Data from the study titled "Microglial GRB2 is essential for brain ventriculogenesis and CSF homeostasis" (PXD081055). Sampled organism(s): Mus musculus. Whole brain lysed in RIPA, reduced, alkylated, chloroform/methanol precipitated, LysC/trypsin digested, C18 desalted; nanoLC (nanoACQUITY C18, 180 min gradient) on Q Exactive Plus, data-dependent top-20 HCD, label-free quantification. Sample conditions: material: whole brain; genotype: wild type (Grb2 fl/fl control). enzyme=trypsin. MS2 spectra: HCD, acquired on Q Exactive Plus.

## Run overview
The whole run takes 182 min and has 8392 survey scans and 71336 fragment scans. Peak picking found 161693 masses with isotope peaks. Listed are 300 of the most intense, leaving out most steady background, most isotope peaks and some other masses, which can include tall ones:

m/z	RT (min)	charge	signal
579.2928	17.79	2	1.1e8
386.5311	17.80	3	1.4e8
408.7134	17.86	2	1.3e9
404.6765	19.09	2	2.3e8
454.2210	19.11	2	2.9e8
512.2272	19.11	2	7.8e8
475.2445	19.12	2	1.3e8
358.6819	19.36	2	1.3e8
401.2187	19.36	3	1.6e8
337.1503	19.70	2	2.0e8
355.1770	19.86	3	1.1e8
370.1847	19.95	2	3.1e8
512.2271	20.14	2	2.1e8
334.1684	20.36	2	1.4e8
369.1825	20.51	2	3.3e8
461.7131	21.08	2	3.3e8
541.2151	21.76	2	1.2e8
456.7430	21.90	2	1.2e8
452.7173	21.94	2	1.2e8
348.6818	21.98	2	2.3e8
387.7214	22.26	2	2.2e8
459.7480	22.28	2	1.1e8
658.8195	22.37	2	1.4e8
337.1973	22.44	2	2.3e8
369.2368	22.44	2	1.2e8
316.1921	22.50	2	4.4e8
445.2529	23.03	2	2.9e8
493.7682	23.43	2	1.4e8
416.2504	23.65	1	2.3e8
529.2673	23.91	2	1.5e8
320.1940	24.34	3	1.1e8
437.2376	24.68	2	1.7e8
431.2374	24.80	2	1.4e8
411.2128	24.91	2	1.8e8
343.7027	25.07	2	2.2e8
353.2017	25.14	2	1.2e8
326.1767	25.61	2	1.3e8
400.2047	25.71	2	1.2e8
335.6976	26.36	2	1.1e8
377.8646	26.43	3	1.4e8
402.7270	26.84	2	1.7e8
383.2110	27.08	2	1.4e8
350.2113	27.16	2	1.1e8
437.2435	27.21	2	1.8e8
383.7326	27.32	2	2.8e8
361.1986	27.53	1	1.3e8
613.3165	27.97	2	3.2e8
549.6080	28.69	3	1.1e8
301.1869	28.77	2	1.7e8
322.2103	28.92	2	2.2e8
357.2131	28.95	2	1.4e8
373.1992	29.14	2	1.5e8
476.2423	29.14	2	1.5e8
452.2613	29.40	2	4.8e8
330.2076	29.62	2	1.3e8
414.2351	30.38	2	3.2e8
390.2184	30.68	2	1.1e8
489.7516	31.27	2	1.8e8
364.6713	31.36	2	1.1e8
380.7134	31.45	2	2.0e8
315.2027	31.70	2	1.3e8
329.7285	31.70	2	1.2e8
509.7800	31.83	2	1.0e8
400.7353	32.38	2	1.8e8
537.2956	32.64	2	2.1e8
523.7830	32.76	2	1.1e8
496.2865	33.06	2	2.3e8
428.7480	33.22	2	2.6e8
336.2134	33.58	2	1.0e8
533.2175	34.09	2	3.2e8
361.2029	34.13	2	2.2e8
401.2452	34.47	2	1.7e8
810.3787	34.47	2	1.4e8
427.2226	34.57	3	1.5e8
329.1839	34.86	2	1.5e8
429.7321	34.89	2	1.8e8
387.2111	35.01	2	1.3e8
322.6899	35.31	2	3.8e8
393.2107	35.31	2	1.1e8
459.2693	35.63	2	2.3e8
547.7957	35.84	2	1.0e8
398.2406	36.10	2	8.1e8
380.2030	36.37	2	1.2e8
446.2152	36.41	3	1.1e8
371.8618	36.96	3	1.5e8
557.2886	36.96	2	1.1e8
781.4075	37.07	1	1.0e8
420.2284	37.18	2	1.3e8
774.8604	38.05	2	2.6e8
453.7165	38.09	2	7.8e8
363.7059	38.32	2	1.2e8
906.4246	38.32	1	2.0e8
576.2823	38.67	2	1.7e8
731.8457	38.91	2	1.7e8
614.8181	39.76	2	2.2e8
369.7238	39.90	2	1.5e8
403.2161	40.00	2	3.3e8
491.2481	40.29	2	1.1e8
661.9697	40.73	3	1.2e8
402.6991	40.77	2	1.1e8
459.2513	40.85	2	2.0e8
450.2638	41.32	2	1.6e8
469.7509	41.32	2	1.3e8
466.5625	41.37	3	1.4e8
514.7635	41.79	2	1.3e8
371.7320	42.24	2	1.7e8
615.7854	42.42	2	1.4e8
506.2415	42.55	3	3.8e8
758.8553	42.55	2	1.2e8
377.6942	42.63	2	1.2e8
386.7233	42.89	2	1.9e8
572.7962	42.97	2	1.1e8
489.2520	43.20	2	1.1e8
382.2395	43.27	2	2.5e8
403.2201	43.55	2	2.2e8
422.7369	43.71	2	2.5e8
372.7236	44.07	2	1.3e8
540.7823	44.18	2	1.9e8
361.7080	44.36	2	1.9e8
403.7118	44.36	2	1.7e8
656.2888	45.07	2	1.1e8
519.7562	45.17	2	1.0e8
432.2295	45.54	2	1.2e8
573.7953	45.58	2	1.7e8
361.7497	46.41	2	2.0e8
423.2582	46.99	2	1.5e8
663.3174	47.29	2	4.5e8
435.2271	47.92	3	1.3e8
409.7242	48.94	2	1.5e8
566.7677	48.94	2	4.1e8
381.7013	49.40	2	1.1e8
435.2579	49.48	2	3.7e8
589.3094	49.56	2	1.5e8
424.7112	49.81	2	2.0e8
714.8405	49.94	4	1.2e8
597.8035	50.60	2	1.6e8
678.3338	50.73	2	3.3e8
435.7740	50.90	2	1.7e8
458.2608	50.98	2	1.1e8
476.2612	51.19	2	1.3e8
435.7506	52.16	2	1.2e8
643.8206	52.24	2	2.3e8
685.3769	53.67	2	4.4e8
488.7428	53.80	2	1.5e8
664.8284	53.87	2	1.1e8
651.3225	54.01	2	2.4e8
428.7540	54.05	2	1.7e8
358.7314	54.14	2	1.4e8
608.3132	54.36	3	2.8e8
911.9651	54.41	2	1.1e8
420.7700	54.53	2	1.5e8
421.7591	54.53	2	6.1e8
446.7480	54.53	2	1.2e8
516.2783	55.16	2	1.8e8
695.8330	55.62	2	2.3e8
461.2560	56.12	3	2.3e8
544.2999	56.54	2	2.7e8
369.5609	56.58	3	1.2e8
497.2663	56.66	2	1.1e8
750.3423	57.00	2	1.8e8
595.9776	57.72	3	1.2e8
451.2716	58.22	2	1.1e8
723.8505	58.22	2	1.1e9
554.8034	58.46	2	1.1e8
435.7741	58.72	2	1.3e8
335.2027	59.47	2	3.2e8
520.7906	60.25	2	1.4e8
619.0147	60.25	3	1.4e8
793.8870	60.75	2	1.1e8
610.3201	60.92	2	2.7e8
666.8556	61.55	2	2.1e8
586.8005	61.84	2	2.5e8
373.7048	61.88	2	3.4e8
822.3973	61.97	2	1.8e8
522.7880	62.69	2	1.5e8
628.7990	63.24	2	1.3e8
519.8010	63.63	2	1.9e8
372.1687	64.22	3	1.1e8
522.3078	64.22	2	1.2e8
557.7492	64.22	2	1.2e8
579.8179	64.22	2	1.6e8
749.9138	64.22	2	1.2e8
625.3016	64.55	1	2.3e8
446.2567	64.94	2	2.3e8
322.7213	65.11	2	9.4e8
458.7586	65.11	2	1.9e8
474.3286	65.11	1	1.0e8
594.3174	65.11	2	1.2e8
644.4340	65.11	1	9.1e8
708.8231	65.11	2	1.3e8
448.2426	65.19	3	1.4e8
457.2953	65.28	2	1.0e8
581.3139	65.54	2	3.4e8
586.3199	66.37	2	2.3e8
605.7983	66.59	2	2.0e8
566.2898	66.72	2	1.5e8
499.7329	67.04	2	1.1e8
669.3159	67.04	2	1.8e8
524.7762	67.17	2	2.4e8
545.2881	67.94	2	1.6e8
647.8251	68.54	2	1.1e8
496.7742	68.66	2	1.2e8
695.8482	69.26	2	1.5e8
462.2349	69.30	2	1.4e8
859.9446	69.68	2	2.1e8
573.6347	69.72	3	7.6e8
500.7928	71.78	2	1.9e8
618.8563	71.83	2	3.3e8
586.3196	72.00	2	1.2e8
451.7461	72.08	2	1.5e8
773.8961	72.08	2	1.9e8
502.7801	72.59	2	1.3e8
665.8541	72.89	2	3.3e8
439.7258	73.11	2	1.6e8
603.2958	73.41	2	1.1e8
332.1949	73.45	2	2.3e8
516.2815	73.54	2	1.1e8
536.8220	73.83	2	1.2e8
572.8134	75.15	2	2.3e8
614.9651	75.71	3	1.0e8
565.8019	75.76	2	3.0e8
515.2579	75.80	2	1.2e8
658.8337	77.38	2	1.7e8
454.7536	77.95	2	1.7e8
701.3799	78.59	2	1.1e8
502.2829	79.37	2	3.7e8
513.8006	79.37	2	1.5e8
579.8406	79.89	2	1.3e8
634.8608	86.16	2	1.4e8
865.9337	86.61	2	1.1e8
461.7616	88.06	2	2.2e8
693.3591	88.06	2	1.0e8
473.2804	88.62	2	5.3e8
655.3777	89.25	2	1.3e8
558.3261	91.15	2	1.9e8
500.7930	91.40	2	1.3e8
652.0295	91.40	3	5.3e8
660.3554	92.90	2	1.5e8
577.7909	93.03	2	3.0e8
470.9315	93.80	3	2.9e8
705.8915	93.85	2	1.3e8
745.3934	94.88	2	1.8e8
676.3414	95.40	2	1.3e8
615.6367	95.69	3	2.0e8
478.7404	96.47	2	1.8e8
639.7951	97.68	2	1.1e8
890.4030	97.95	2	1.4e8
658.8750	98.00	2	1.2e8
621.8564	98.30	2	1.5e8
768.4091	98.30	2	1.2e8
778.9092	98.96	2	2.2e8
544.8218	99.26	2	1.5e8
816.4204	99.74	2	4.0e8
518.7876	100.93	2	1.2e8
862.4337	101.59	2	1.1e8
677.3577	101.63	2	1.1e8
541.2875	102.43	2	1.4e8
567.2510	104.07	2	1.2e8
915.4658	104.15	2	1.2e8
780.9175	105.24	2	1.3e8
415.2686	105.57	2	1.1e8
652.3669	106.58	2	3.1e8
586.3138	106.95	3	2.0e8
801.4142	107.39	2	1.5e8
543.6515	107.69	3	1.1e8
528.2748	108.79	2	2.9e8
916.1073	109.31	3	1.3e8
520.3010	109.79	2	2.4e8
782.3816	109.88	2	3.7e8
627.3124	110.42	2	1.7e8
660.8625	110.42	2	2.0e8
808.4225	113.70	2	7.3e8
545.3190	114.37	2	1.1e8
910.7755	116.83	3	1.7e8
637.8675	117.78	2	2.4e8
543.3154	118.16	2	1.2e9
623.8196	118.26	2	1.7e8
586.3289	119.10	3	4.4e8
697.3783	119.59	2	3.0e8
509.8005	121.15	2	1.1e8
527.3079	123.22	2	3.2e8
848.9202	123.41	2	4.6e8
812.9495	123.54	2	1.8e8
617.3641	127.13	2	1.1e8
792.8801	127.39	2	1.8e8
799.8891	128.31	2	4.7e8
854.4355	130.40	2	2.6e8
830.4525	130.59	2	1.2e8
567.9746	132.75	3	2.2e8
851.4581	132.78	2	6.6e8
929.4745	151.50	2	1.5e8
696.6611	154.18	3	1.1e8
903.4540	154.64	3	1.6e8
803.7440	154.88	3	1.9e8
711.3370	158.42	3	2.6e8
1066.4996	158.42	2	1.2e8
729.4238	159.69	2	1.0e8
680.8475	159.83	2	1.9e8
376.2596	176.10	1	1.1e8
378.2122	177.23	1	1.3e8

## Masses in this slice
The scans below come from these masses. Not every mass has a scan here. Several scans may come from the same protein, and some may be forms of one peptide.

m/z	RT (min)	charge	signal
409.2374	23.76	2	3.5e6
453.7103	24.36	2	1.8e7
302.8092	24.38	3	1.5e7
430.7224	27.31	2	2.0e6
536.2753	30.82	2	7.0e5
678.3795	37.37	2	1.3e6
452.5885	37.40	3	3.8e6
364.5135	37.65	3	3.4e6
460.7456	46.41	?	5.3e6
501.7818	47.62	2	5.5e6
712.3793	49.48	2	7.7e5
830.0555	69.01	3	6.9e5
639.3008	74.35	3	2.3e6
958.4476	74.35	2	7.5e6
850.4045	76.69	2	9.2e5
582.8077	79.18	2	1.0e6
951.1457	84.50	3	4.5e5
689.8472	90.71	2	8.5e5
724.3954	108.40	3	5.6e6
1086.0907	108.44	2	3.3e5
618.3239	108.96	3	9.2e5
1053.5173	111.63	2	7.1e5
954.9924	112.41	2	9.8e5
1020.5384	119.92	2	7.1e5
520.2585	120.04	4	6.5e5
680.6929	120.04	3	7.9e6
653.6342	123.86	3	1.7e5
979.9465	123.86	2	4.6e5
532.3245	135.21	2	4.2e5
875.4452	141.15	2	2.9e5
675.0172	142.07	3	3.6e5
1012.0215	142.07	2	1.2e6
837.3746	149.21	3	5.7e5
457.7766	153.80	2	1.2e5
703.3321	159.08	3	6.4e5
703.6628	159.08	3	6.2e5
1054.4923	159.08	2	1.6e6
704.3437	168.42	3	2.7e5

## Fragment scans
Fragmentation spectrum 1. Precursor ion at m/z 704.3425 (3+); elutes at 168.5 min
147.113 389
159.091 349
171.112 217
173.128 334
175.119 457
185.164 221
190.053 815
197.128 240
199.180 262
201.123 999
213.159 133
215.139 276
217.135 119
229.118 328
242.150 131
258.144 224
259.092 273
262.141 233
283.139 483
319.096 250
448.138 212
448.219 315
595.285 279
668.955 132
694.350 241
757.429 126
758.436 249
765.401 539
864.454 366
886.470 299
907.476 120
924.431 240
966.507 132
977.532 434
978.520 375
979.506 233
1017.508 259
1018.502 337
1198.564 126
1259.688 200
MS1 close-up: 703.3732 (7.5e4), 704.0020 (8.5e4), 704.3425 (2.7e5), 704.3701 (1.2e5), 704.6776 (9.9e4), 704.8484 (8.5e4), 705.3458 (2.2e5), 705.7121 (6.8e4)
Potential peptides:
1) (+42.01)-M(+15.99)EEFGISPGQLVAVFWDK, probability 0.99
From: Anamorsin (Ciapin1, Q8WTY4)
Labelled peaks: y1 147.113; Imm-W 159.091; b1 190.053; int(GIS) 258.144; y2 262.141; int(PGQ) 283.139; b2 319.096; b3 448.138; y3 448.219; y4 595.285; y5 694.350; y6 765.401; y7 864.454; y8 977.532; y11 1259.688

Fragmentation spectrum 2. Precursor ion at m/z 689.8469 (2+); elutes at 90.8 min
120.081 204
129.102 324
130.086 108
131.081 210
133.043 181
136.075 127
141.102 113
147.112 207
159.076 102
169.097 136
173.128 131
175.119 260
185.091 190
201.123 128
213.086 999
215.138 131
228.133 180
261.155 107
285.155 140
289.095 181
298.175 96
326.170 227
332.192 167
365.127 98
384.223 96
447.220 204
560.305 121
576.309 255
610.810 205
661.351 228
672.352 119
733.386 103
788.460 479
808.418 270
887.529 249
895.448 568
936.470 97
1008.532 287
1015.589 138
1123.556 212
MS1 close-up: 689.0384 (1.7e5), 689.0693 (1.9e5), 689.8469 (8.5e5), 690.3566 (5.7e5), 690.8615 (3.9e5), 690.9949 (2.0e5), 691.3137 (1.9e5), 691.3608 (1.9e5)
Potential peptides:
1) SAPDISFTIDANK, probability 0.99
From: Dystrobrevin alpha (Dtna, Q9D2N4)
Labelled peaks: Imm-F 120.081; y1-H2O 129.102; y1-NH3 130.086; a2 131.081; int(AP-CO) 141.102; y1 147.112; b2 159.076; int(AP) 169.097; int(IS-CO) 173.128; int(PD-CO) 185.091; int(IS) 201.123; int(PD) 213.086; int(TI) 215.138; a3 228.133; y2 261.155; int(PDI) 326.170; y3 332.192; y4 447.220; y5 560.305; y11++ 610.810; y6 661.351; y7 808.418; y8 895.448; y9 1008.532; y10 1123.556
Another precursor seems to contribute: GFC(+57.02)QVVISSNLR (2+, m/z 690.36): y1 175.119; b3 365.127; y5 576.309; y7 788.460; y8 887.529; y9 1015.589

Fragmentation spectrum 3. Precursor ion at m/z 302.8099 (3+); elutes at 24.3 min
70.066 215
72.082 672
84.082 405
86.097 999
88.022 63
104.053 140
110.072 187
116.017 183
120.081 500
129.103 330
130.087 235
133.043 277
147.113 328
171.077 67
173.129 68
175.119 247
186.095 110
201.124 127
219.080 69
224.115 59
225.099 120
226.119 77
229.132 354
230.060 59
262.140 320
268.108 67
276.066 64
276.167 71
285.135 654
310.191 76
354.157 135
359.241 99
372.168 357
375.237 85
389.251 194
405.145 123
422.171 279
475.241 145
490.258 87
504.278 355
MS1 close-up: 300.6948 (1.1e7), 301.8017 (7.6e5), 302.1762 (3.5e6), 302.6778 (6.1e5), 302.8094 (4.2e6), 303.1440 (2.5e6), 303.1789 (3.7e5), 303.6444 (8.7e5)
Potential peptides:
1) FHSLC(+57.02)DK, probability 0.98
From: Thioredoxin (Txn, P10639)
Labelled peaks: Imm-K-NH3 84.082; Imm-L/I 86.097; Imm-H 110.072; Imm-F 120.081; y1-H2O 129.103; y1-NH3 130.087; Imm-C(cam) 133.043; y1 147.113; int(SL-CO) 173.129; int(SL) 201.124; int(HS) 225.099; y2 262.140; int(C(+57.02)D) 276.066; b2 285.135; b3-H2O 354.157; b3 372.168; y3-NH3 405.145; y3 422.171

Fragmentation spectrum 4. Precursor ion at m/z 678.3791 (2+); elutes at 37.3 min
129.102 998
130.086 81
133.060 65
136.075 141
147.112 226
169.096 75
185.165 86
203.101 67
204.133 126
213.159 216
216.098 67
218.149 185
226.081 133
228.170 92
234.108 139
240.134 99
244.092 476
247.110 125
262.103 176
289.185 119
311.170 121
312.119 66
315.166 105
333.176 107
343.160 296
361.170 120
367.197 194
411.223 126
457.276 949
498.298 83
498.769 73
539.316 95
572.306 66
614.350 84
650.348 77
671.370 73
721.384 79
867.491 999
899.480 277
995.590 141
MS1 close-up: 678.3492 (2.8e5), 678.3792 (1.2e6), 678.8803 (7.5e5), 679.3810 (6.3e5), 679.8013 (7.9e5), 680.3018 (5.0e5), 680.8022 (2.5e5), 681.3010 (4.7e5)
Potential peptides:
1) SSSVKPVVDPAAAK, probability 0.99
From: Anamorsin (Ciapin1, Q8WTY4)
Labelled peaks: y1-H2O 129.102; y1-NH3 130.086; y1 147.112; int(PA) 169.096; y2 218.149; int(VK) 228.170; a3 234.108; int(PAA) 240.134; b3-H2O 244.092; b3 262.103; y3 289.185; int(PAAA) 311.170; a4 333.176; b4-H2O 343.160; b4 361.170; int(PVVD) 411.223; y5 457.276; y10++ 498.298; b10++ 498.769; y11-NH3++ 539.316; y6 572.306; y7 671.370; y9 867.491; b9 899.480; y10 995.590

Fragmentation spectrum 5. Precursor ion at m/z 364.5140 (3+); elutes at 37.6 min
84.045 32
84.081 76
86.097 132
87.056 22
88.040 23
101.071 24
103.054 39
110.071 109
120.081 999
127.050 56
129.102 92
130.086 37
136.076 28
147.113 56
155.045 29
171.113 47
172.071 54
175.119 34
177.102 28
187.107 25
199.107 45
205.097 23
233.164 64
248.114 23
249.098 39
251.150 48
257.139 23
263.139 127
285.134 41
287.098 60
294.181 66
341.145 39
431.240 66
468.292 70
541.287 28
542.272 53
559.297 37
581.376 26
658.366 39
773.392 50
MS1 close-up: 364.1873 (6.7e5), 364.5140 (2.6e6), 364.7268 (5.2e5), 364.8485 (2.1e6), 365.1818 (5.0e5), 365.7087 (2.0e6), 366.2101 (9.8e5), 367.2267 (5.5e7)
Potential peptides:
1) FGNDVQHFK, probability 0.99
From: Growth factor receptor-bound protein 2 (Grb2, Q60631)
Labelled peaks: Imm-Q-NH3 84.045; Imm-K-NH3 84.081; Imm-N 87.056; Imm-D 88.040; Imm-Q 101.071; Imm-H 110.071; Imm-F 120.081; y1-H2O 129.102; y1-NH3 130.086; y1 147.113; int(GN) 172.071; a2 177.102; b2 205.097; int(HF-CO) 257.139; int(HF) 285.134; int(GND) 287.098; y2 294.181; y3 431.240; y4-H2O 541.287; y4-NH3 542.272; y4 559.297; y5 658.366; y6 773.392

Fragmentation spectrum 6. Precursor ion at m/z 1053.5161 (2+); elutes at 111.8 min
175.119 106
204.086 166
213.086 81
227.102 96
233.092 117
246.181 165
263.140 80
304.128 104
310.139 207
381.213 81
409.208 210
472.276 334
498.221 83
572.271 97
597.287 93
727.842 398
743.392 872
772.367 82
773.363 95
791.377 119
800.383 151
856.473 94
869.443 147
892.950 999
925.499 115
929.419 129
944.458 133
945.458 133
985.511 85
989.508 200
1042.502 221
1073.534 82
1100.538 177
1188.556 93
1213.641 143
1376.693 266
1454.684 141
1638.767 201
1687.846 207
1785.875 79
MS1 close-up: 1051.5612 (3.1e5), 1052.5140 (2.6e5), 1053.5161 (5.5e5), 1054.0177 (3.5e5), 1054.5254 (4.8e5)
Potential peptides:
1) YSAPPDVYLDEIPSSPEVK, probability 0.99
From: Serine/threonine-protein kinase WNK2 (Wnk2, Q3UH66)
Labelled peaks: int(PD) 213.086; int(PE) 227.102; b2-H2O 233.092; y2 246.181; int(VY) 263.140; b3-H2O 304.128; int(PPD) 310.139; int(PPDV) 409.208; y4 472.276; int(PSSPE) 498.221; int(PPDVY) 572.271; int(PSSPEV) 597.287; y7 743.392; y8 856.473; y16++ 892.950; y9 985.511; y10 1100.538; y11 1213.641; y12 1376.693; y15 1687.846

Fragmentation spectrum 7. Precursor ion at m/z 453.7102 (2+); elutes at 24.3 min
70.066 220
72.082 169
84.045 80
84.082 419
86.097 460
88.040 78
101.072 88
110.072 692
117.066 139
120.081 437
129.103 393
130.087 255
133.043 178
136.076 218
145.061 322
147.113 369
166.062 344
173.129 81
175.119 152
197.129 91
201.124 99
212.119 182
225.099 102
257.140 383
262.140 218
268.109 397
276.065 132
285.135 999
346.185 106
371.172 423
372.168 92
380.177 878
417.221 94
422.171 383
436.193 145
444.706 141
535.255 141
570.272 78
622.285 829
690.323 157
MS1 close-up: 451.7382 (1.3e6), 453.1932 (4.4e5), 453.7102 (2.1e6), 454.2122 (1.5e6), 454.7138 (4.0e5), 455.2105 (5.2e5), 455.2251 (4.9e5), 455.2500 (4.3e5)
The same neutral mass as scan 3, at another charge and at about the same time. Shared peaks include that scan's b2, b3, y1, y2 and y3.
Potential peptides:
1) FHSLC(+57.02)DK, probability 0.99
From: Thioredoxin (Txn, P10639)
Labelled peaks: Imm-K-NH3 84.082; Imm-L/I 86.097; Imm-D 88.040; Imm-H 110.072; Imm-F 120.081; y1-H2O 129.103; y1-NH3 130.087; Imm-C(cam) 133.043; y1 147.113; int(SL-CO) 173.129; int(SL) 201.124; int(HS) 225.099; a2 257.140; y2 262.140; int(C(+57.02)D) 276.065; b2 285.135; y6-H2O++ 371.172; b3 372.168; y6++ 380.177; y3 422.171; parent-H2O++ 444.706; y4 535.255; y5 622.285

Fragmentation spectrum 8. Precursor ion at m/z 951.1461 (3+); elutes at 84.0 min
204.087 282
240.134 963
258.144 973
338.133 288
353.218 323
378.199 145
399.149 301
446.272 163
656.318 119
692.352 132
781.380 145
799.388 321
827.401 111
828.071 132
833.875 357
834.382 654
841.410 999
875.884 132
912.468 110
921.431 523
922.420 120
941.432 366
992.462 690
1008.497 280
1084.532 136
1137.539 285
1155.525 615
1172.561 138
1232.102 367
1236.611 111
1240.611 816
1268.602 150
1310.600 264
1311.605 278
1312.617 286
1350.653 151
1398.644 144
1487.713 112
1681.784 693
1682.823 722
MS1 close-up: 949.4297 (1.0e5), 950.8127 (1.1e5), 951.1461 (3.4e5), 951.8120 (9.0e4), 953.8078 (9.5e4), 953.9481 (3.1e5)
Potential peptides:
1) GISLPSQTGTNLPPHNVEGTSASLNSGSK via the M+1 peak, probability 0.90
From: Receptor-type tyrosine-protein phosphatase zeta (Ptprz1, B9EKR1)
Labelled peaks: b3-H2O 240.134; b3 258.144; b4-H2O 353.218; y4 378.199; y7 692.352; y17++ 841.410; y11 1008.497; y22++ 1084.532; y12 1137.539; y25-NH3++ 1232.102; y13 1236.611; y25++ 1240.611; y14 1350.653; y15 1487.713

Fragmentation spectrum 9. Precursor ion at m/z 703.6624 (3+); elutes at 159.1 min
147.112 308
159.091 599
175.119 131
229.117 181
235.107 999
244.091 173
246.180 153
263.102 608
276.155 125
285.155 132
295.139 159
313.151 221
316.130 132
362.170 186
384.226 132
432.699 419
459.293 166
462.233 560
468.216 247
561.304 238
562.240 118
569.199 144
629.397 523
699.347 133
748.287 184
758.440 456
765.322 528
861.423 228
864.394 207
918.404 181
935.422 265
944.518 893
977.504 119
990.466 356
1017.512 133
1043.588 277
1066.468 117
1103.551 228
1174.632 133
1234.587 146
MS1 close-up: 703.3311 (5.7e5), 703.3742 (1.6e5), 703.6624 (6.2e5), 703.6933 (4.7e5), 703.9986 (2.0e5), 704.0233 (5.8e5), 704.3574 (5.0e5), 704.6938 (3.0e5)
Potential peptides:
1) DFVEAPSQMLENWVWEK via the M+1 peak, probability 0.80
2) DFVEAPSQ(+0.98)MLENWVWEK, probability 0.10
From: Thimet oligopeptidase (Thop1, Q8C1A5)
Labelled peaks, assuming the first: y1 147.112; Imm-W 159.091; int(VE) 229.117; a2 235.107; int(EN) 244.091; b2 263.102; y2 276.155; int(PSQ-H2O) 295.139; int(PSQ) 313.151; int(WE) 316.130; b3 362.170; y3 462.233; y4 561.304; y6 861.423; y7 990.466; y8 1103.551; y9 1234.587

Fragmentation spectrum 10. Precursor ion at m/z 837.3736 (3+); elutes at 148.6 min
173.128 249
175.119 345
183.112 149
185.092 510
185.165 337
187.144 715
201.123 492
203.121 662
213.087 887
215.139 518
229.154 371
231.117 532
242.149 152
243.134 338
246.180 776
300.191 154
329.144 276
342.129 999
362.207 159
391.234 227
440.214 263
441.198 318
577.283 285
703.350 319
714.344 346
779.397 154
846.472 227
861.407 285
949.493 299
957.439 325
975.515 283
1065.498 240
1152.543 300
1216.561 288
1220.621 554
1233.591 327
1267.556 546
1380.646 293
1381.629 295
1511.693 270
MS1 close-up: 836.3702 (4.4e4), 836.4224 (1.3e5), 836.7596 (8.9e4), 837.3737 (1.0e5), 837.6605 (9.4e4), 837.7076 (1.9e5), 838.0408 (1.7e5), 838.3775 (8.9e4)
Potential peptides:
1) ETPDEVAQEMIDSGFFHESDVK, probability 0.90
From: Serine/threonine-protein kinase WNK2 (Wnk2, Q3UH66)
Labelled peaks: b2-H2O 213.087; y2-NH3 229.154; y2 246.180; int(AQE) 329.144; int(PDE) 342.129; int(PDEV) 441.198; y5 577.283; y6 714.344; y7 861.407; y9 1065.498; y10 1152.543; y11 1267.556; y12 1380.646; y13 1511.693

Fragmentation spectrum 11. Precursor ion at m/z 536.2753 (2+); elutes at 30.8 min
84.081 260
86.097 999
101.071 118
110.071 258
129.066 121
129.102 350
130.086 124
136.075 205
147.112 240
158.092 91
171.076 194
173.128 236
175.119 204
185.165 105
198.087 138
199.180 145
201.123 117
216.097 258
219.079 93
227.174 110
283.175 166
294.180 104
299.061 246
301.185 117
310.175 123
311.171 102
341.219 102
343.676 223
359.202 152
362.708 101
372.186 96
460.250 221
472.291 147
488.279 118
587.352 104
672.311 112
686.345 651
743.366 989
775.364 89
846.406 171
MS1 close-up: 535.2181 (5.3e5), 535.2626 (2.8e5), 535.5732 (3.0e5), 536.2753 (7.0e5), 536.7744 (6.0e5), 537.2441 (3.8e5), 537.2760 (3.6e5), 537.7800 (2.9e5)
Potential peptides:
1) AGSLGPETPSR, probability 0.99
From: Serine/threonine-protein kinase WNK2 (Wnk2, Q3UH66)
Labelled peaks: Imm-L/I 86.097; a2 101.071; b2 129.066; y1-NH3 158.092; int(SL-CO) 173.128; y1 175.119; b3-H2O 198.087; int(SL) 201.123; b3 216.097; b4-H2O 311.171; y6++ 343.676; y3 359.202; y7++ 372.186; y4 460.250; y6 686.345; y7 743.366

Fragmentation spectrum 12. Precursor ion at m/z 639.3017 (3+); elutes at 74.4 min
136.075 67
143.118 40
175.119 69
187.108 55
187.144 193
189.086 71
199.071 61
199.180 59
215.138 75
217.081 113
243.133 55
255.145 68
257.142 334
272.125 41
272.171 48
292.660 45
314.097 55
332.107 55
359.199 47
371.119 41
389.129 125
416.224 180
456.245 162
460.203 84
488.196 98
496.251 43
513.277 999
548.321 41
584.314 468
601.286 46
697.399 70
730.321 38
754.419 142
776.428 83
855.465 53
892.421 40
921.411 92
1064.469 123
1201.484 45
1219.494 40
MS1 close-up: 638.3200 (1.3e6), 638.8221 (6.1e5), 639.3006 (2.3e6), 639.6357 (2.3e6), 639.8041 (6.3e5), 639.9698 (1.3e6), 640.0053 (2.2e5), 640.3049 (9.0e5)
Potential peptides:
1) DTDGVLETDDTGIAPGSPR, probability 0.99
From: Receptor-type tyrosine-protein phosphatase zeta (Ptprz1, B9EKR1)
Labelled peaks: y1 175.119; a2 189.086; b2-H2O 199.071; int(LE-CO) 215.138; b2 217.081; int(LE) 243.133; y2-NH3 255.145; y5++ 257.142; int(DGV) 272.125; y2 272.171; y6++ 292.660; b3-H2O 314.097; b3 332.107; y3 359.199; b4-H2O 371.119; b4 389.129; y4 416.224; a5 460.203; b5 488.196; y5-NH3 496.251; y5 513.277; y6 584.314; b6 601.286; y7 697.399; b7 730.321; y8 754.419; y9 855.465; y18-NH3++ 892.421; b12-H2O 1201.484; b12 1219.494

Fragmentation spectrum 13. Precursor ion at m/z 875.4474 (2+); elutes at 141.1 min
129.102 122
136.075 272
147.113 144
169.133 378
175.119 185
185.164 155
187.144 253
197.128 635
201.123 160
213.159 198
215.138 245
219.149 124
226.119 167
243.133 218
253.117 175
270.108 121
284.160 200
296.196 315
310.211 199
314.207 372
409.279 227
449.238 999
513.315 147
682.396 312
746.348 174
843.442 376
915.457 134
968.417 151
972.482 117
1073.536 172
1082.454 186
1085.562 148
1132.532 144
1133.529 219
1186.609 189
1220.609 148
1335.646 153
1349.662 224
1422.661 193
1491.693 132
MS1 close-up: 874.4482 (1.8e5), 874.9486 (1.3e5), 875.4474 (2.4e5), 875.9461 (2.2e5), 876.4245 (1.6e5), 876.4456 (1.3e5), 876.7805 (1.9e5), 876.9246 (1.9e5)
Potential peptides:
1) ITLSDFTEPEELLDK, probability 0.99
From: VPS10 domain-containing receptor SorCS3 (Sorcs3, Q8VI51)
Labelled peaks: y1-H2O 129.102; y1 147.113; a2 187.144; b2-H2O 197.128; b2 215.138; b3-H2O 310.211; y7 843.442; y8 972.482; y9 1073.536; b10 1133.529; y10 1220.609; y11 1335.646; y12 1422.661

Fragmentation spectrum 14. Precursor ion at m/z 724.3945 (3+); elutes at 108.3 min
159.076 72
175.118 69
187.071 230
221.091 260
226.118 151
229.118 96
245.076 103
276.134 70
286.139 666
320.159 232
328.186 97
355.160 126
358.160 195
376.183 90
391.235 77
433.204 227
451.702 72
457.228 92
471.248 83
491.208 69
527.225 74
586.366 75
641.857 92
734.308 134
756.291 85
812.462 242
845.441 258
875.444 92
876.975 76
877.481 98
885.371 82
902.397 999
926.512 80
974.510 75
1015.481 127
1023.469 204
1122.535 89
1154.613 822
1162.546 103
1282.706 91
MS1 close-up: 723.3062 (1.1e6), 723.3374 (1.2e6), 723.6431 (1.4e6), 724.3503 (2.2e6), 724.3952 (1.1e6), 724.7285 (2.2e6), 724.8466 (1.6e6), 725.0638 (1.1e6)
Potential peptides:
1) YGVVLDEIKPSSAPELQAVR, probability 0.90
From: Coatomer subunit epsilon (Cope, O89079)
Labelled peaks: y1 175.118; b2 221.091; b3 320.159; int(VLD) 328.186; int(LDE) 358.160; int(VLDE) 457.228; y5 586.366; y12++ 641.857; y7 812.462; y16++ 876.975; y16++ isotope 877.481; y17++ 926.512; y11 1154.613; y12 1282.706

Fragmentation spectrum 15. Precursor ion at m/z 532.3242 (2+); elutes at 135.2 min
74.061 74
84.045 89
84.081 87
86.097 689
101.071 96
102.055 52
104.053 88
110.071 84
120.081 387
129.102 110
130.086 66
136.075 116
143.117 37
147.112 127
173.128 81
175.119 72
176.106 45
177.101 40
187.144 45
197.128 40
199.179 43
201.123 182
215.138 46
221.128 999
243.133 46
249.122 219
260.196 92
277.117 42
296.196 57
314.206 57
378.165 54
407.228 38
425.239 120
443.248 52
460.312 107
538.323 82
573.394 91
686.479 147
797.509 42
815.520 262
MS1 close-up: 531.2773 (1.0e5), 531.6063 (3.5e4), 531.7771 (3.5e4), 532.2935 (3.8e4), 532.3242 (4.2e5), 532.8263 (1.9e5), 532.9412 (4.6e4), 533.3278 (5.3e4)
Potential peptides:
1) TFELISIIK, probability 0.99
From: Receptor-type tyrosine-protein phosphatase zeta (Ptprz1, B9EKR1)
Labelled peaks: a1 74.061; Imm-E-H2O 84.045; Imm-K-NH3 84.081; Imm-L/I 86.097; Imm-E 102.055; Imm-F 120.081; y1-H2O 129.102; y1-NH3 130.086; y1 147.112; int(IS-CO) 173.128; int(IS) 201.123; int(EL-CO) 215.138; a2 221.128; int(EL) 243.133; b2 249.122; y2 260.196; int(FE) 277.117; int(LIS-H2O) 296.196; int(LIS) 314.206; b3 378.165; int(ELIS) 443.248; y4 460.312; y5 573.394; y6 686.479; y7-H2O 797.509; y7 815.520

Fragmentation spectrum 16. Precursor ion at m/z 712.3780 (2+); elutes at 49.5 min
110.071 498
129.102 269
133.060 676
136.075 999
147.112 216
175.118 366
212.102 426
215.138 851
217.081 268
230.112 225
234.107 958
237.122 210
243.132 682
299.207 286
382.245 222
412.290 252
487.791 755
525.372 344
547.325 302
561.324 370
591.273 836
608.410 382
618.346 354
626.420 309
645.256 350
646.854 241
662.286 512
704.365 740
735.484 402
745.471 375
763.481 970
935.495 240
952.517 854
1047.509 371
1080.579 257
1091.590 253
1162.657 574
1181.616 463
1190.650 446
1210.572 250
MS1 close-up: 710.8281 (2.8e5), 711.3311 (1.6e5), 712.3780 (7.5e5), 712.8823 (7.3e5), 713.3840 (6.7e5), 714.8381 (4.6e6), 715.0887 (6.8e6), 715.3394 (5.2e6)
Potential peptides:
1) LETGAPRPPATVTN, probability 0.90
From: AP-1 complex subunit mu-1 (Ap1m1, P35585)
Labelled peaks: y1 133.060; int(TGA-H2O) 212.102; a2 215.138; y2-NH3 217.081; int(TGA) 230.112; y2 234.107; b2 243.132; y9-NH3 935.495; y9 952.517; y11 1080.579; b11 1091.590; a12 1162.657; y12 1181.616; b12 1190.650

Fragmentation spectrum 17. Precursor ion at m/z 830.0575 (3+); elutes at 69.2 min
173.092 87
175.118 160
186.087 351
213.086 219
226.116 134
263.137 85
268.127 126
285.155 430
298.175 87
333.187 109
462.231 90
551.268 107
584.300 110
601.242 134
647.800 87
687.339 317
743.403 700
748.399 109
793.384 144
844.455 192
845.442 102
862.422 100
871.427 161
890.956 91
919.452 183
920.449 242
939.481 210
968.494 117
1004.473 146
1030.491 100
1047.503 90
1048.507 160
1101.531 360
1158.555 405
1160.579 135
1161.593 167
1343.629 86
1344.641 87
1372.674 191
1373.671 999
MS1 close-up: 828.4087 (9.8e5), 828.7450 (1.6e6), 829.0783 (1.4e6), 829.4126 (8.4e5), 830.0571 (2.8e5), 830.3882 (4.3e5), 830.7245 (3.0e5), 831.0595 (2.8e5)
Potential peptides:
1) SAQC(+57.02)TAQPLSTGQGPC(+57.02)TPALEASR, probability 0.90
From: Serine/threonine-protein kinase WNK2 (Wnk2, Q3UH66)
Labelled peaks: y1 175.118; int(PLS) 298.175; y3 333.187; y4 462.231; y10++ 551.268; int(PLSTGQ) 584.300; b6-H2O 601.242; y7 743.403; y8 844.455; y17-H2O++ 862.422; y17++ 871.427; y9 1004.473; y10 1101.531; y11 1158.555; y13 1343.629; y13 isotope 1344.641
Another precursor seems to contribute: NAVPDIQGDSEAVSVR (2+, m/z 828.91): b2 186.087; b3 285.155; y10 1047.503; y11 1160.579; y13 1372.674

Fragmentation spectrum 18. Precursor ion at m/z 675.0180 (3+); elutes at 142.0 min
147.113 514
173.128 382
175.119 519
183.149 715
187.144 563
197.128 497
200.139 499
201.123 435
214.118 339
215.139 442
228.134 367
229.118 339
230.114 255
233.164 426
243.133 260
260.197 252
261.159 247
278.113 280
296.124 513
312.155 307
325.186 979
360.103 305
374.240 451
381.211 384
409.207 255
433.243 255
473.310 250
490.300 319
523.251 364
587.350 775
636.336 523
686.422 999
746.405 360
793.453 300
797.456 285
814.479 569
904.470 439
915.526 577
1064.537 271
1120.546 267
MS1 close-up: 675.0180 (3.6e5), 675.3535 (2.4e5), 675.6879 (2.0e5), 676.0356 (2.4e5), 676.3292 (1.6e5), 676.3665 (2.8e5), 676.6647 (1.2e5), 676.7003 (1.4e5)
Potential peptides:
1) (-17.03)-QSPINIDEDLTQVNVNLK, probability 0.99
From: Receptor-type tyrosine-protein phosphatase zeta (Ptprz1, B9EKR1)
Labelled peaks: y1 147.113; int(LT-CO) 187.144; int(LT-H2O) 197.128; int(IN-CO) 200.139; int(ID-CO) 201.123; int(VN) 214.118; int(LT) 215.139; int(IN) 228.134; int(ID) 229.118; int(TQ) 230.114; y2 260.197; b3-H2O 278.113; b3 296.124; int(PIN) 325.186; int(DED) 360.103; y3 374.240; a4 381.211; b4 409.207; y4 473.310; b5 523.251; y5 587.350; b6 636.336; y6 686.422; y7-NH3 797.456; y7 814.479; y16-NH3++ 904.470; y8 915.526

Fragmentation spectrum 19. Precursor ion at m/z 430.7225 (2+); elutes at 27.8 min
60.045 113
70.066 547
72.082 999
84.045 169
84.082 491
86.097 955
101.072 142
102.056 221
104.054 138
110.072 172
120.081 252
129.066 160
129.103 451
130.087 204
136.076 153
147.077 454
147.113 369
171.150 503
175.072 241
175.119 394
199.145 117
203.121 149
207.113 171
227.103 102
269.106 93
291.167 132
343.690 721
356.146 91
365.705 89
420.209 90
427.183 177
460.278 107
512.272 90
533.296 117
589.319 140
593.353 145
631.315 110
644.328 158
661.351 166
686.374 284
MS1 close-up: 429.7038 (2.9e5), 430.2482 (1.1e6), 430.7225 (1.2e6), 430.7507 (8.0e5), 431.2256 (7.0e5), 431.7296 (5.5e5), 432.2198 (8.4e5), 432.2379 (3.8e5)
Potential peptides:
1) SSPEEALK, probability 0.99
From: Anamorsin (Ciapin1, Q8WTY4)
Labelled peaks: a1 60.045; Imm-P 70.066; Imm-E-H2O 84.045; Imm-K-NH3 84.082; Imm-L/I 86.097; Imm-E 102.056; y1-H2O 129.103; y1-NH3 130.087; a2 147.077; y1 147.113; b2 175.072; y6++ 343.690; int(PEE) 356.146; int(PEEA) 427.183; y4 460.278; y5 589.319; y6 686.374
Another precursor seems to contribute: VVQLEGSK (2+, m/z 430.25): b2 199.145; y3 291.167; y4 420.209; y5 533.296; y6 661.351

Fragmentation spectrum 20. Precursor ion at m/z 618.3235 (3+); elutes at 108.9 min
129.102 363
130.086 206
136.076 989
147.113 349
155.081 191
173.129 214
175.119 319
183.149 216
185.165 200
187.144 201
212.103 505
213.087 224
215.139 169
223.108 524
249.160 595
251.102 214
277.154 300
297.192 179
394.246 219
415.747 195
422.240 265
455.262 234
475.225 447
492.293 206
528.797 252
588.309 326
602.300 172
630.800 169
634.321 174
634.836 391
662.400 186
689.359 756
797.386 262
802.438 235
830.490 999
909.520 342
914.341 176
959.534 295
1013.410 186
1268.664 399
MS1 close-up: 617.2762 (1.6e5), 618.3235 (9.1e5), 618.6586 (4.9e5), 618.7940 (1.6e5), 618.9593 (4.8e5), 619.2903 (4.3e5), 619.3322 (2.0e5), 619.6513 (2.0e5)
Potential peptides:
1) YPGGPLPDFPNHSLTLK, probability 0.90
From: Adhesion G protein-coupled receptor B1 (Adgrb1, Q3UHD1)
Labelled peaks: y1-H2O 129.102; y1-NH3 130.086; Imm-Y 136.076; y1 147.113; int(PGG) 212.103; int(PGGPL) 422.240; y8++ 455.262; y9++ 528.797; y11++ 634.836; b8 797.386; y8 909.520; y11 1268.664

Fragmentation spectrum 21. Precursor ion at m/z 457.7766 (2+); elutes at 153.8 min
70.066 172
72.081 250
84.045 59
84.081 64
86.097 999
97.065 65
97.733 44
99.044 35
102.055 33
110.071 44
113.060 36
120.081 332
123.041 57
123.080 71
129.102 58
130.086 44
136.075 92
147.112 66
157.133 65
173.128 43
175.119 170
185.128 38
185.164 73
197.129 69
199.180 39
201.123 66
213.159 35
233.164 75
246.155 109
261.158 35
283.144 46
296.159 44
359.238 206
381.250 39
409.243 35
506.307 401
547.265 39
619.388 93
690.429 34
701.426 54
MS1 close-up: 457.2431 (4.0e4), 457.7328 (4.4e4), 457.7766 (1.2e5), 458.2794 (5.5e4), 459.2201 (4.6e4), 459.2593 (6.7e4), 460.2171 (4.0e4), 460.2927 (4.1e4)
Potential peptides:
1) (-17.03)-QLALFLAR, probability 0.99
From: Phosphatidylserine lipase ABHD16A (Abhd16a, Q9Z1Q2) (or a close relative)
Labelled peaks: a1 84.045; Imm-L/I 86.097; Imm-F 120.081; int(LA-CO) 157.133; y1 175.119; int(LA) 185.128; a2 197.129; int(LF-CO) 233.164; y2 246.155; int(LF) 261.158; b3 296.159; y3 359.238; a4 381.250; b4 409.243; y4 506.307; y5 619.388; y6 690.429

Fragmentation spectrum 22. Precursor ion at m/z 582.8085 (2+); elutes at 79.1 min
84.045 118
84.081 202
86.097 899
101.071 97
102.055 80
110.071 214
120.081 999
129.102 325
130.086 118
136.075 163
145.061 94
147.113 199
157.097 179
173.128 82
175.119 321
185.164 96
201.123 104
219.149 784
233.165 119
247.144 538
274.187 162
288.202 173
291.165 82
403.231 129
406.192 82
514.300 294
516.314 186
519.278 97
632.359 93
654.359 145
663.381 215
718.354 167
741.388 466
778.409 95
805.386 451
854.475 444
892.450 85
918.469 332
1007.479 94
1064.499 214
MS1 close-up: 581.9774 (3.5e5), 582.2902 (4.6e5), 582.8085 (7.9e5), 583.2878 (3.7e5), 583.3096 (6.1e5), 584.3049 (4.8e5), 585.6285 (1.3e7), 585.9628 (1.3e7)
Potential peptides:
1) VFLSGM(+15.99)PELR, probability 0.99
From: AP-1 complex subunit mu-1 (Ap1m1, P35585) (or a close relative)
Labelled peaks: Imm-E-H2O 84.045; Imm-L/I 86.097; Imm-E 102.055; Imm-F 120.081; int(SG) 145.061; int(LS-CO) 173.128; y1 175.119; int(LS) 201.123; a2 219.149; b2 247.144; y2 288.202; y4 514.300; y6-CH4SO 654.359; y6 718.354; y7-CH4SO 741.388; y7 805.386; y8-CH4SO 854.475; y8 918.469

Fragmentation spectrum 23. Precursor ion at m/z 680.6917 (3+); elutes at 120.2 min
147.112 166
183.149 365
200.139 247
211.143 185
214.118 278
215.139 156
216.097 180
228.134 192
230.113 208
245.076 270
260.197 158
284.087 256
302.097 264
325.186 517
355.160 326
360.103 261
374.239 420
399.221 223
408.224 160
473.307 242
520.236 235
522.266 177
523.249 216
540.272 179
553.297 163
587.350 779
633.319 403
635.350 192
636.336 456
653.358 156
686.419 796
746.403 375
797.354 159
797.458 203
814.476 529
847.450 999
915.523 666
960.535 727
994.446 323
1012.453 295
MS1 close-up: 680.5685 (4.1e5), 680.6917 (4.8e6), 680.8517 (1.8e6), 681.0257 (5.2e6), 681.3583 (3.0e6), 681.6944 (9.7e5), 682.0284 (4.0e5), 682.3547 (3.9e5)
Relative to scan 18, the neutral mass is about 17.02 Da heavier. The peaks in common include scan 18's y1, y2, y3, y4, y5, y6, y7 and y8. Moved by the same mass: scan 18's b5 to 540.272, b6 to 653.358.
Potential peptides:
1) QSPINIDEDLTQVNVNLK, probability 0.99
From: Receptor-type tyrosine-protein phosphatase zeta (Ptprz1, B9EKR1)
Labelled peaks: y1 147.112; int(PI-CO) 183.149; int(IN-CO) 200.139; int(PI) 211.143; int(VN) 214.118; int(LT) 215.139; b2 216.097; int(IN) 228.134; int(TQ) 230.113; int(DE) 245.076; y2 260.197; int(PIN) 325.186; int(DED) 360.103; y3 374.239; b4-H2O 408.224; y4 473.307; b5-H2O 522.266; b5-NH3 523.249; b5 540.272; int(PINID) 553.297; y5 587.350; b6-H2O 635.350; b6-NH3 636.336; b6 653.358; y6 686.419; y7 814.476; y8 915.523; b9-H2O 994.446; b9 1012.453

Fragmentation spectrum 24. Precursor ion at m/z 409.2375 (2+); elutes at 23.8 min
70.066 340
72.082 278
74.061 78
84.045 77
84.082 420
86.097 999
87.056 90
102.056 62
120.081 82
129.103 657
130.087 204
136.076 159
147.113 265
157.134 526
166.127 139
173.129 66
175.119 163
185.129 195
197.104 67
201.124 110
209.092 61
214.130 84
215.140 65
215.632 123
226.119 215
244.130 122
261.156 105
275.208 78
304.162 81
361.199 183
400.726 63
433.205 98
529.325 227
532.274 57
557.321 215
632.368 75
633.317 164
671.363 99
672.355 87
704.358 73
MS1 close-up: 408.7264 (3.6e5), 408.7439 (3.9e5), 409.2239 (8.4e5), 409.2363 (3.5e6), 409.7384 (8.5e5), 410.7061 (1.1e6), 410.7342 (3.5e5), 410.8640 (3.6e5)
Potential peptides:
1) GRFPVNK, probability 0.98
From: Receptor-type tyrosine-protein phosphatase zeta (Ptprz1, B9EKR1)
Labelled peaks: Imm-P 70.066; Imm-V 72.082; Imm-K-NH3 84.082; Imm-N 87.056; Imm-F 120.081; y1-H2O 129.103; y1-NH3 130.087; y1 147.113; b2-NH3 197.104; b2 214.130; y2-NH3 244.130; y2 261.156; b3 361.199; parent-NH3++ 400.726; a5 529.325; b5 557.321; b6 671.363

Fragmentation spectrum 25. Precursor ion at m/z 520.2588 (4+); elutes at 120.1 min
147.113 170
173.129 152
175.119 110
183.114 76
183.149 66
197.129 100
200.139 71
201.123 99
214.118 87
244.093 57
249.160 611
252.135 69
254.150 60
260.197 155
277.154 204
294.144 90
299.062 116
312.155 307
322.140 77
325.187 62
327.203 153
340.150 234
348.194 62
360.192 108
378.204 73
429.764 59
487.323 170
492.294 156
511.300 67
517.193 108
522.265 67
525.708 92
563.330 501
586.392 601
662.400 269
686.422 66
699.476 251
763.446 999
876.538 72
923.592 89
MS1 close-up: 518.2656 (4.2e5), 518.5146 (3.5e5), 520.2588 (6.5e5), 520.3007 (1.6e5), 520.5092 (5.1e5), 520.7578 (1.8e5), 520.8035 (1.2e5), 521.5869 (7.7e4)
Potential peptides:
1) QSPINIDEDLTQVNVNLK with a potassium ion in place of a proton (+37.956 Da); the site is not settled, probability 0.40
From: Receptor-type tyrosine-protein phosphatase zeta (Ptprz1, B9EKR1), if the peptide is right
Labelled peaks: y1 147.113; y2 260.197; b5-H2O 522.265; y6 686.422

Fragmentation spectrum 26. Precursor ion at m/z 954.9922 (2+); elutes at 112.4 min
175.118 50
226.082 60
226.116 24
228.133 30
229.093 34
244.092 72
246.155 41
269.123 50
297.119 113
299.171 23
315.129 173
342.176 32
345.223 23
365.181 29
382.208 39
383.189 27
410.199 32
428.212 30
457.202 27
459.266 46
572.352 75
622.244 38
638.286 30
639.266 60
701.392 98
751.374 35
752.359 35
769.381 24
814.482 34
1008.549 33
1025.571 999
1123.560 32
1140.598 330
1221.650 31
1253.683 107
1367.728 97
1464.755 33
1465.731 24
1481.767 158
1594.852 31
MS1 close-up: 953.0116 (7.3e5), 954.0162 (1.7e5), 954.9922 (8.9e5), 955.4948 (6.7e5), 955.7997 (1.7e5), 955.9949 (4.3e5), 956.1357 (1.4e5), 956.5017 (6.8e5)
Potential peptides:
1) ENALNNLDPNIELNVAR, probability 0.99
From: Dystrobrevin alpha (Dtna, Q9D2N4)
Labelled peaks: y1 175.118; b2-H2O 226.082; int(LN) 228.133; int(NN) 229.093; b2 244.092; y2 246.155; b3-H2O 297.119; int(NAL) 299.171; b3 315.129; int(LNN) 342.176; y3 345.223; b4-H2O 410.199; b4 428.212; int(NNLD) 457.202; y4 459.266; y5 572.352; b6-H2O 638.286; b6-NH3 639.266; y6 701.392; b7-H2O 751.374; b7-NH3 752.359; b7 769.381; y7 814.482; y9-NH3 1008.549; y9 1025.571; y10 1140.598; y11 1253.683; y12 1367.728; y13 1481.767; y14 1594.852

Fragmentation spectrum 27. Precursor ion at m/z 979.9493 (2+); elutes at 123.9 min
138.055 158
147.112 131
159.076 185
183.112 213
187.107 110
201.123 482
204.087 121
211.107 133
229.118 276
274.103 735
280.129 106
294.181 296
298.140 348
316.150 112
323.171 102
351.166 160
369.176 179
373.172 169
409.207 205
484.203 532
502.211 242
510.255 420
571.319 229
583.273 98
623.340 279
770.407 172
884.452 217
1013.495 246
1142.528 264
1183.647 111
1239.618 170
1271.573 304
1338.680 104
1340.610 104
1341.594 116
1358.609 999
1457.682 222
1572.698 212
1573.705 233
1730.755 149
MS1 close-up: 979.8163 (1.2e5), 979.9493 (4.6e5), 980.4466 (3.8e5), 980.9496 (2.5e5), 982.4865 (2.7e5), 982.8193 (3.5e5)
Potential peptides:
1) EVSADVSEEENFLTDFK, probability 0.99
From: Receptor-type tyrosine-protein phosphatase zeta (Ptprz1, B9EKR1)
Labelled peaks: y1 147.112; int(SA) 159.076; int(VS) 187.107; a2 201.123; b2-H2O 211.107; b2 229.118; int(SAD) 274.103; y2 294.181; b3-H2O 298.140; b3 316.150; b4-H2O 369.176; int(VSAD) 373.172; y3 409.207; b5-H2O 484.203; b5 502.211; y4 510.255; b6-H2O 583.273; y5 623.340; y6 770.407; y7 884.452; y8 1013.495; y9 1142.528; y10 1271.573; y11-H2O 1340.610; y11-NH3 1341.594; y11 1358.609; y12 1457.682; y13 1572.698; y13 isotope 1573.705; y15 1730.755

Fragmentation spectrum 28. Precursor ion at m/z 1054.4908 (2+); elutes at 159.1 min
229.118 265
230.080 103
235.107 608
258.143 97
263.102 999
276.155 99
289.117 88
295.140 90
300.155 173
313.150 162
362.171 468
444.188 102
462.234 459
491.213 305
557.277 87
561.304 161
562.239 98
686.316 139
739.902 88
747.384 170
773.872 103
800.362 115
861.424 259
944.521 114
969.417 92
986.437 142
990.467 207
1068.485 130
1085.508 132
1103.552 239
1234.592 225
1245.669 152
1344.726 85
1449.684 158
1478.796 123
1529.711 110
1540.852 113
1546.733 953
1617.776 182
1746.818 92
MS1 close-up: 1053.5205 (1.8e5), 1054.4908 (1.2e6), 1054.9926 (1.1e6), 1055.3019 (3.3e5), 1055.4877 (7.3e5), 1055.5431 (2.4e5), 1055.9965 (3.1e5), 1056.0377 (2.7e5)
Potential peptides:
1) DFVEAPSQMLENWVWEK, probability 0.99
From: Thimet oligopeptidase (Thop1, Q8C1A5)
Labelled peaks: int(VE) 229.118; a2 235.107; y2-H2O 258.143; b2 263.102; y2 276.155; int(PSQ-H2O) 295.140; int(VEA) 300.155; int(PSQ) 313.150; b3 362.171; int(PSQM) 444.188; y3 462.234; b4 491.213; int(PSQML) 557.277; y4 561.304; int(PSQMLE) 686.316; y5 747.384; y12++ 773.872; y6 861.424; y7 990.467; y8 1103.552; y9 1234.592; y11 1449.684; y12-NH3 1529.711; y12 1546.733; y13 1617.776; y14 1746.818

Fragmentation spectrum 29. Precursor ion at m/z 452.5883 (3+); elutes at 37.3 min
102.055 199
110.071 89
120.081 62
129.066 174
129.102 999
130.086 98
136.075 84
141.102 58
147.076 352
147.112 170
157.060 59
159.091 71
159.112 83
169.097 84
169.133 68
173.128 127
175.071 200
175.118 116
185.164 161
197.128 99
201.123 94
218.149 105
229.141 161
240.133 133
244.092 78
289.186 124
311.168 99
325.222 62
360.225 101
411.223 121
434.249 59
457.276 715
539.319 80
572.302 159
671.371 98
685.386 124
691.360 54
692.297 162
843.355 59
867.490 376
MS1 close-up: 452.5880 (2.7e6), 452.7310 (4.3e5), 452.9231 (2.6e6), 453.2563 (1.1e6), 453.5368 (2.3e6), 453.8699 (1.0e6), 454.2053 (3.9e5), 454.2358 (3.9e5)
Same neutral mass as scan 4, in a different charge state and at about the same time. Recurring here: scan 4's y1, y2, y3, y5, y6, y7 and y9.
Potential peptides:
1) SSSVKPVVDPAAAK, probability 0.99
From: Anamorsin (Ciapin1, Q8WTY4)
Labelled peaks: y1-H2O 129.102; y1-NH3 130.086; int(PA-CO) 141.102; a2 147.076; y1 147.112; b2-H2O 157.060; int(PA) 169.097; int(PV-CO) 169.133; b2 175.071; int(PV) 197.128; y2-NH3 201.123; y2 218.149; y5++ 229.141; int(PAA) 240.133; b3-H2O 244.092; y3 289.186; int(PAAA) 311.168; int(VKP) 325.222; y4 360.225; int(PVVD) 411.223; y9++ 434.249; y5 457.276; y11-NH3++ 539.319; y6 572.302; y7 671.371; b7 685.386; y9 867.490

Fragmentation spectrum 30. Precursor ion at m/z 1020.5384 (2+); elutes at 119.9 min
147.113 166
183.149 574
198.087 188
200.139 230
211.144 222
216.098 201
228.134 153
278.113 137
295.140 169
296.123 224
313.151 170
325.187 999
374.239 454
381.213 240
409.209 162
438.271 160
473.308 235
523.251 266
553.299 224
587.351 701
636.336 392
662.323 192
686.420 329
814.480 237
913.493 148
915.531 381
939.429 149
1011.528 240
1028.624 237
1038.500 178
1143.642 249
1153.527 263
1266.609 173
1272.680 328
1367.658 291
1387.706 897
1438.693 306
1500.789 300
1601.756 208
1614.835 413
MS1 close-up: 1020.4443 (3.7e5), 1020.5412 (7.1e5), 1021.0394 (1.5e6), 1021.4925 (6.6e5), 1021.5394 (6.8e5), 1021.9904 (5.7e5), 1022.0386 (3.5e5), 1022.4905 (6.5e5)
The same neutral mass as scan 23, at another charge and at about the same time. The peaks in common include that scan's b2, y1, y3, y4, y5, y6, y7 and y8.
Potential peptides:
1) QSPINIDEDLTQVNVNLK, probability 0.99
From: Receptor-type tyrosine-protein phosphatase zeta (Ptprz1, B9EKR1)
Labelled peaks: y1 147.113; int(PI-CO) 183.149; b2-H2O 198.087; int(IN-CO) 200.139; int(PI) 211.144; b2 216.098; int(IN) 228.134; b3-H2O 295.140; b3-NH3 296.123; b3 313.151; int(PIN) 325.187; y3 374.239; b4-NH3 409.209; int(PINI) 438.271; y4 473.308; b5-NH3 523.251; int(PINID) 553.299; y5 587.351; b6-NH3 636.336; y6 686.420; y7 814.480; y8 915.531; parent-H2O++ 1011.528; y10 1143.642; y11 1272.680; y12 1387.706; y13 1500.789; y14 1614.835

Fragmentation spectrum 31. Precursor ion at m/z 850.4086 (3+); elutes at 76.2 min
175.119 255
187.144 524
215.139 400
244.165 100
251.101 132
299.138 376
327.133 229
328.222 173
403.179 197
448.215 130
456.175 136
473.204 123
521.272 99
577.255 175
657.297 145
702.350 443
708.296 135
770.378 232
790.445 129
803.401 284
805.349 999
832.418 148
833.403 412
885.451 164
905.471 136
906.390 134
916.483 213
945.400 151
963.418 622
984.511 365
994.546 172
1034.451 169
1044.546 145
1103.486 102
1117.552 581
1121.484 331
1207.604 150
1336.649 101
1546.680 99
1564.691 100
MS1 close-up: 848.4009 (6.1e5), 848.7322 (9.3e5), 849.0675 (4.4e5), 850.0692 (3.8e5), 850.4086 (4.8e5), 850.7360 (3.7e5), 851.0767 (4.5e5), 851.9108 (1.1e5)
Potential peptides:
1) TLLYQEHVPTSSASAGTPMEASDR via the M+1 peak, probability 0.99
From: Serine/threonine-protein kinase WNK2 (Wnk2, Q3UH66)
Labelled peaks: y1 175.119; a2 187.144; b2 215.139; b3 328.222; y7++ 403.179; y4 448.215; y9-H2O++ 473.204; y5 577.255; y6 708.296; y7 805.349; b7 885.451; y8 906.390; y9-H2O 945.400; y9 963.418; b8 984.511; y10 1034.451; y11-H2O 1103.486; y11 1121.484; y16-H2O 1546.680; y16 1564.691

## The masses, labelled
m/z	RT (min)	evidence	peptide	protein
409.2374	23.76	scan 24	GRFPVNK	Ptprz1
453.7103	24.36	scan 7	FHSLC(+57.02)DK	Txn
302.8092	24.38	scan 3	FHSLC(+57.02)DK	Txn
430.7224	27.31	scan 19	SSPEEALK	Ciapin1
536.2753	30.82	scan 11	AGSLGPETPSR	Wnk2
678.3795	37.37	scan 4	SSSVKPVVDPAAAK	Ciapin1
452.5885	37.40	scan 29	SSSVKPVVDPAAAK	Ciapin1
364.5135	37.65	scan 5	FGNDVQHFK	Grb2
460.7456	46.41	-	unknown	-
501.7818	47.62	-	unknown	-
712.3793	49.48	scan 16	LETGAPRPPATVTN	Ap1m1
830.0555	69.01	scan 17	SAQC(+57.02)TAQPLSTGQGPC(+57.02)TPALEASR	Wnk2
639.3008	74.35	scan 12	DTDGVLETDDTGIAPGSPR	Ptprz1
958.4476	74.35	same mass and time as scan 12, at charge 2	DTDGVLETDDTGIAPGSPR	Ptprz1
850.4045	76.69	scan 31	TLLYQEHVPTSSASAGTPMEASDR via the M+1 peak	Wnk2
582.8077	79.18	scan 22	VFLSGM(+15.99)PELR	Ap1m1 (or a close relative)
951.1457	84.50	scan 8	GISLPSQTGTNLPPHNVEGTSASLNSGSK via the M+1 peak	Ptprz1
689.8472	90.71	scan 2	SAPDISFTIDANK	Dtna
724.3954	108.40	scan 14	YGVVLDEIKPSSAPELQAVR	Cope
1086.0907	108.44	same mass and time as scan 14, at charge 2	YGVVLDEIKPSSAPELQAVR	Cope
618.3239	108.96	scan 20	YPGGPLPDFPNHSLTLK	Adgrb1
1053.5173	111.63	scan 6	YSAPPDVYLDEIPSSPEVK	Wnk2
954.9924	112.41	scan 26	ENALNNLDPNIELNVAR	Dtna
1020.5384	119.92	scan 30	QSPINIDEDLTQVNVNLK	Ptprz1
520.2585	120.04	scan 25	QSPINIDEDLTQVNVNLK, carrying a potassium ion in place of a proton (+37.956 Da) at an undetermined site (only a guess)	Ptprz1, if the peptide is right
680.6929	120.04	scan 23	QSPINIDEDLTQVNVNLK	Ptprz1
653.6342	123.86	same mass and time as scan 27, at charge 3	EVSADVSEEENFLTDFK	Ptprz1
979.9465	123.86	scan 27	EVSADVSEEENFLTDFK	Ptprz1
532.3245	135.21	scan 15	TFELISIIK	Ptprz1
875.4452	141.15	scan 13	ITLSDFTEPEELLDK	Sorcs3
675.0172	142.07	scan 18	(-17.03)-QSPINIDEDLTQVNVNLK	Ptprz1
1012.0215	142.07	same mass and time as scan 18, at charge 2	(-17.03)-QSPINIDEDLTQVNVNLK	Ptprz1
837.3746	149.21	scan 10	ETPDEVAQEMIDSGFFHESDVK	Wnk2
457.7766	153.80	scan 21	(-17.03)-QLALFLAR	Abhd16a (or a close relative)
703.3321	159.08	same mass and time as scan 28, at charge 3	DFVEAPSQMLENWVWEK	Thop1
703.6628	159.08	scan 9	DFVEAPSQMLENWVWEK via the M+1 peak (uncertain)	Thop1
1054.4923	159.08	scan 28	DFVEAPSQMLENWVWEK	Thop1
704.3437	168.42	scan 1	(+42.01)-M(+15.99)EEFGISPGQLVAVFWDK	Ciapin1

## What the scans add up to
- Scans 1, 4, 19 and 29: 3 peptides of Anamorsin (Ciapin1, Q8WTY4). These scans cover residues 1-26 and 181-194 of its 309 residues.
- Scans 2 and 26: 2 peptides of Dystrobrevin alpha (Dtna, Q9D2N4). These scans cover residues 64-80 and 455-467 of its 746 residues.
- Scans 6, 10, 11, 17 and 31: 5 peptides of Serine/threonine-protein kinase WNK2 (Wnk2, Q3UH66). These scans cover residues 505-526, 1387-1410, 1514-1537, 1712-1730 and 1795-1805 of its 2149 residues.
- Scans 8, 12, 15, 18, 23, 24, 27 and 30: 6 peptides of Receptor-type tyrosine-protein phosphatase zeta (Ptprz1, B9EKR1). These scans cover residues 61-78, 515-543, 570-586, 1441-1447, 1574-1592 and 2198-2206 of its 2312 residues. Scan 25 may belong here too.
- Scans 16 and 22: 2 peptides of AP-1 complex subunit mu-1 (Ap1m1, P35585). These scans cover residues 142-155 and 202-211 of its 423 residues. 1 of the peptides could also come from a close relative.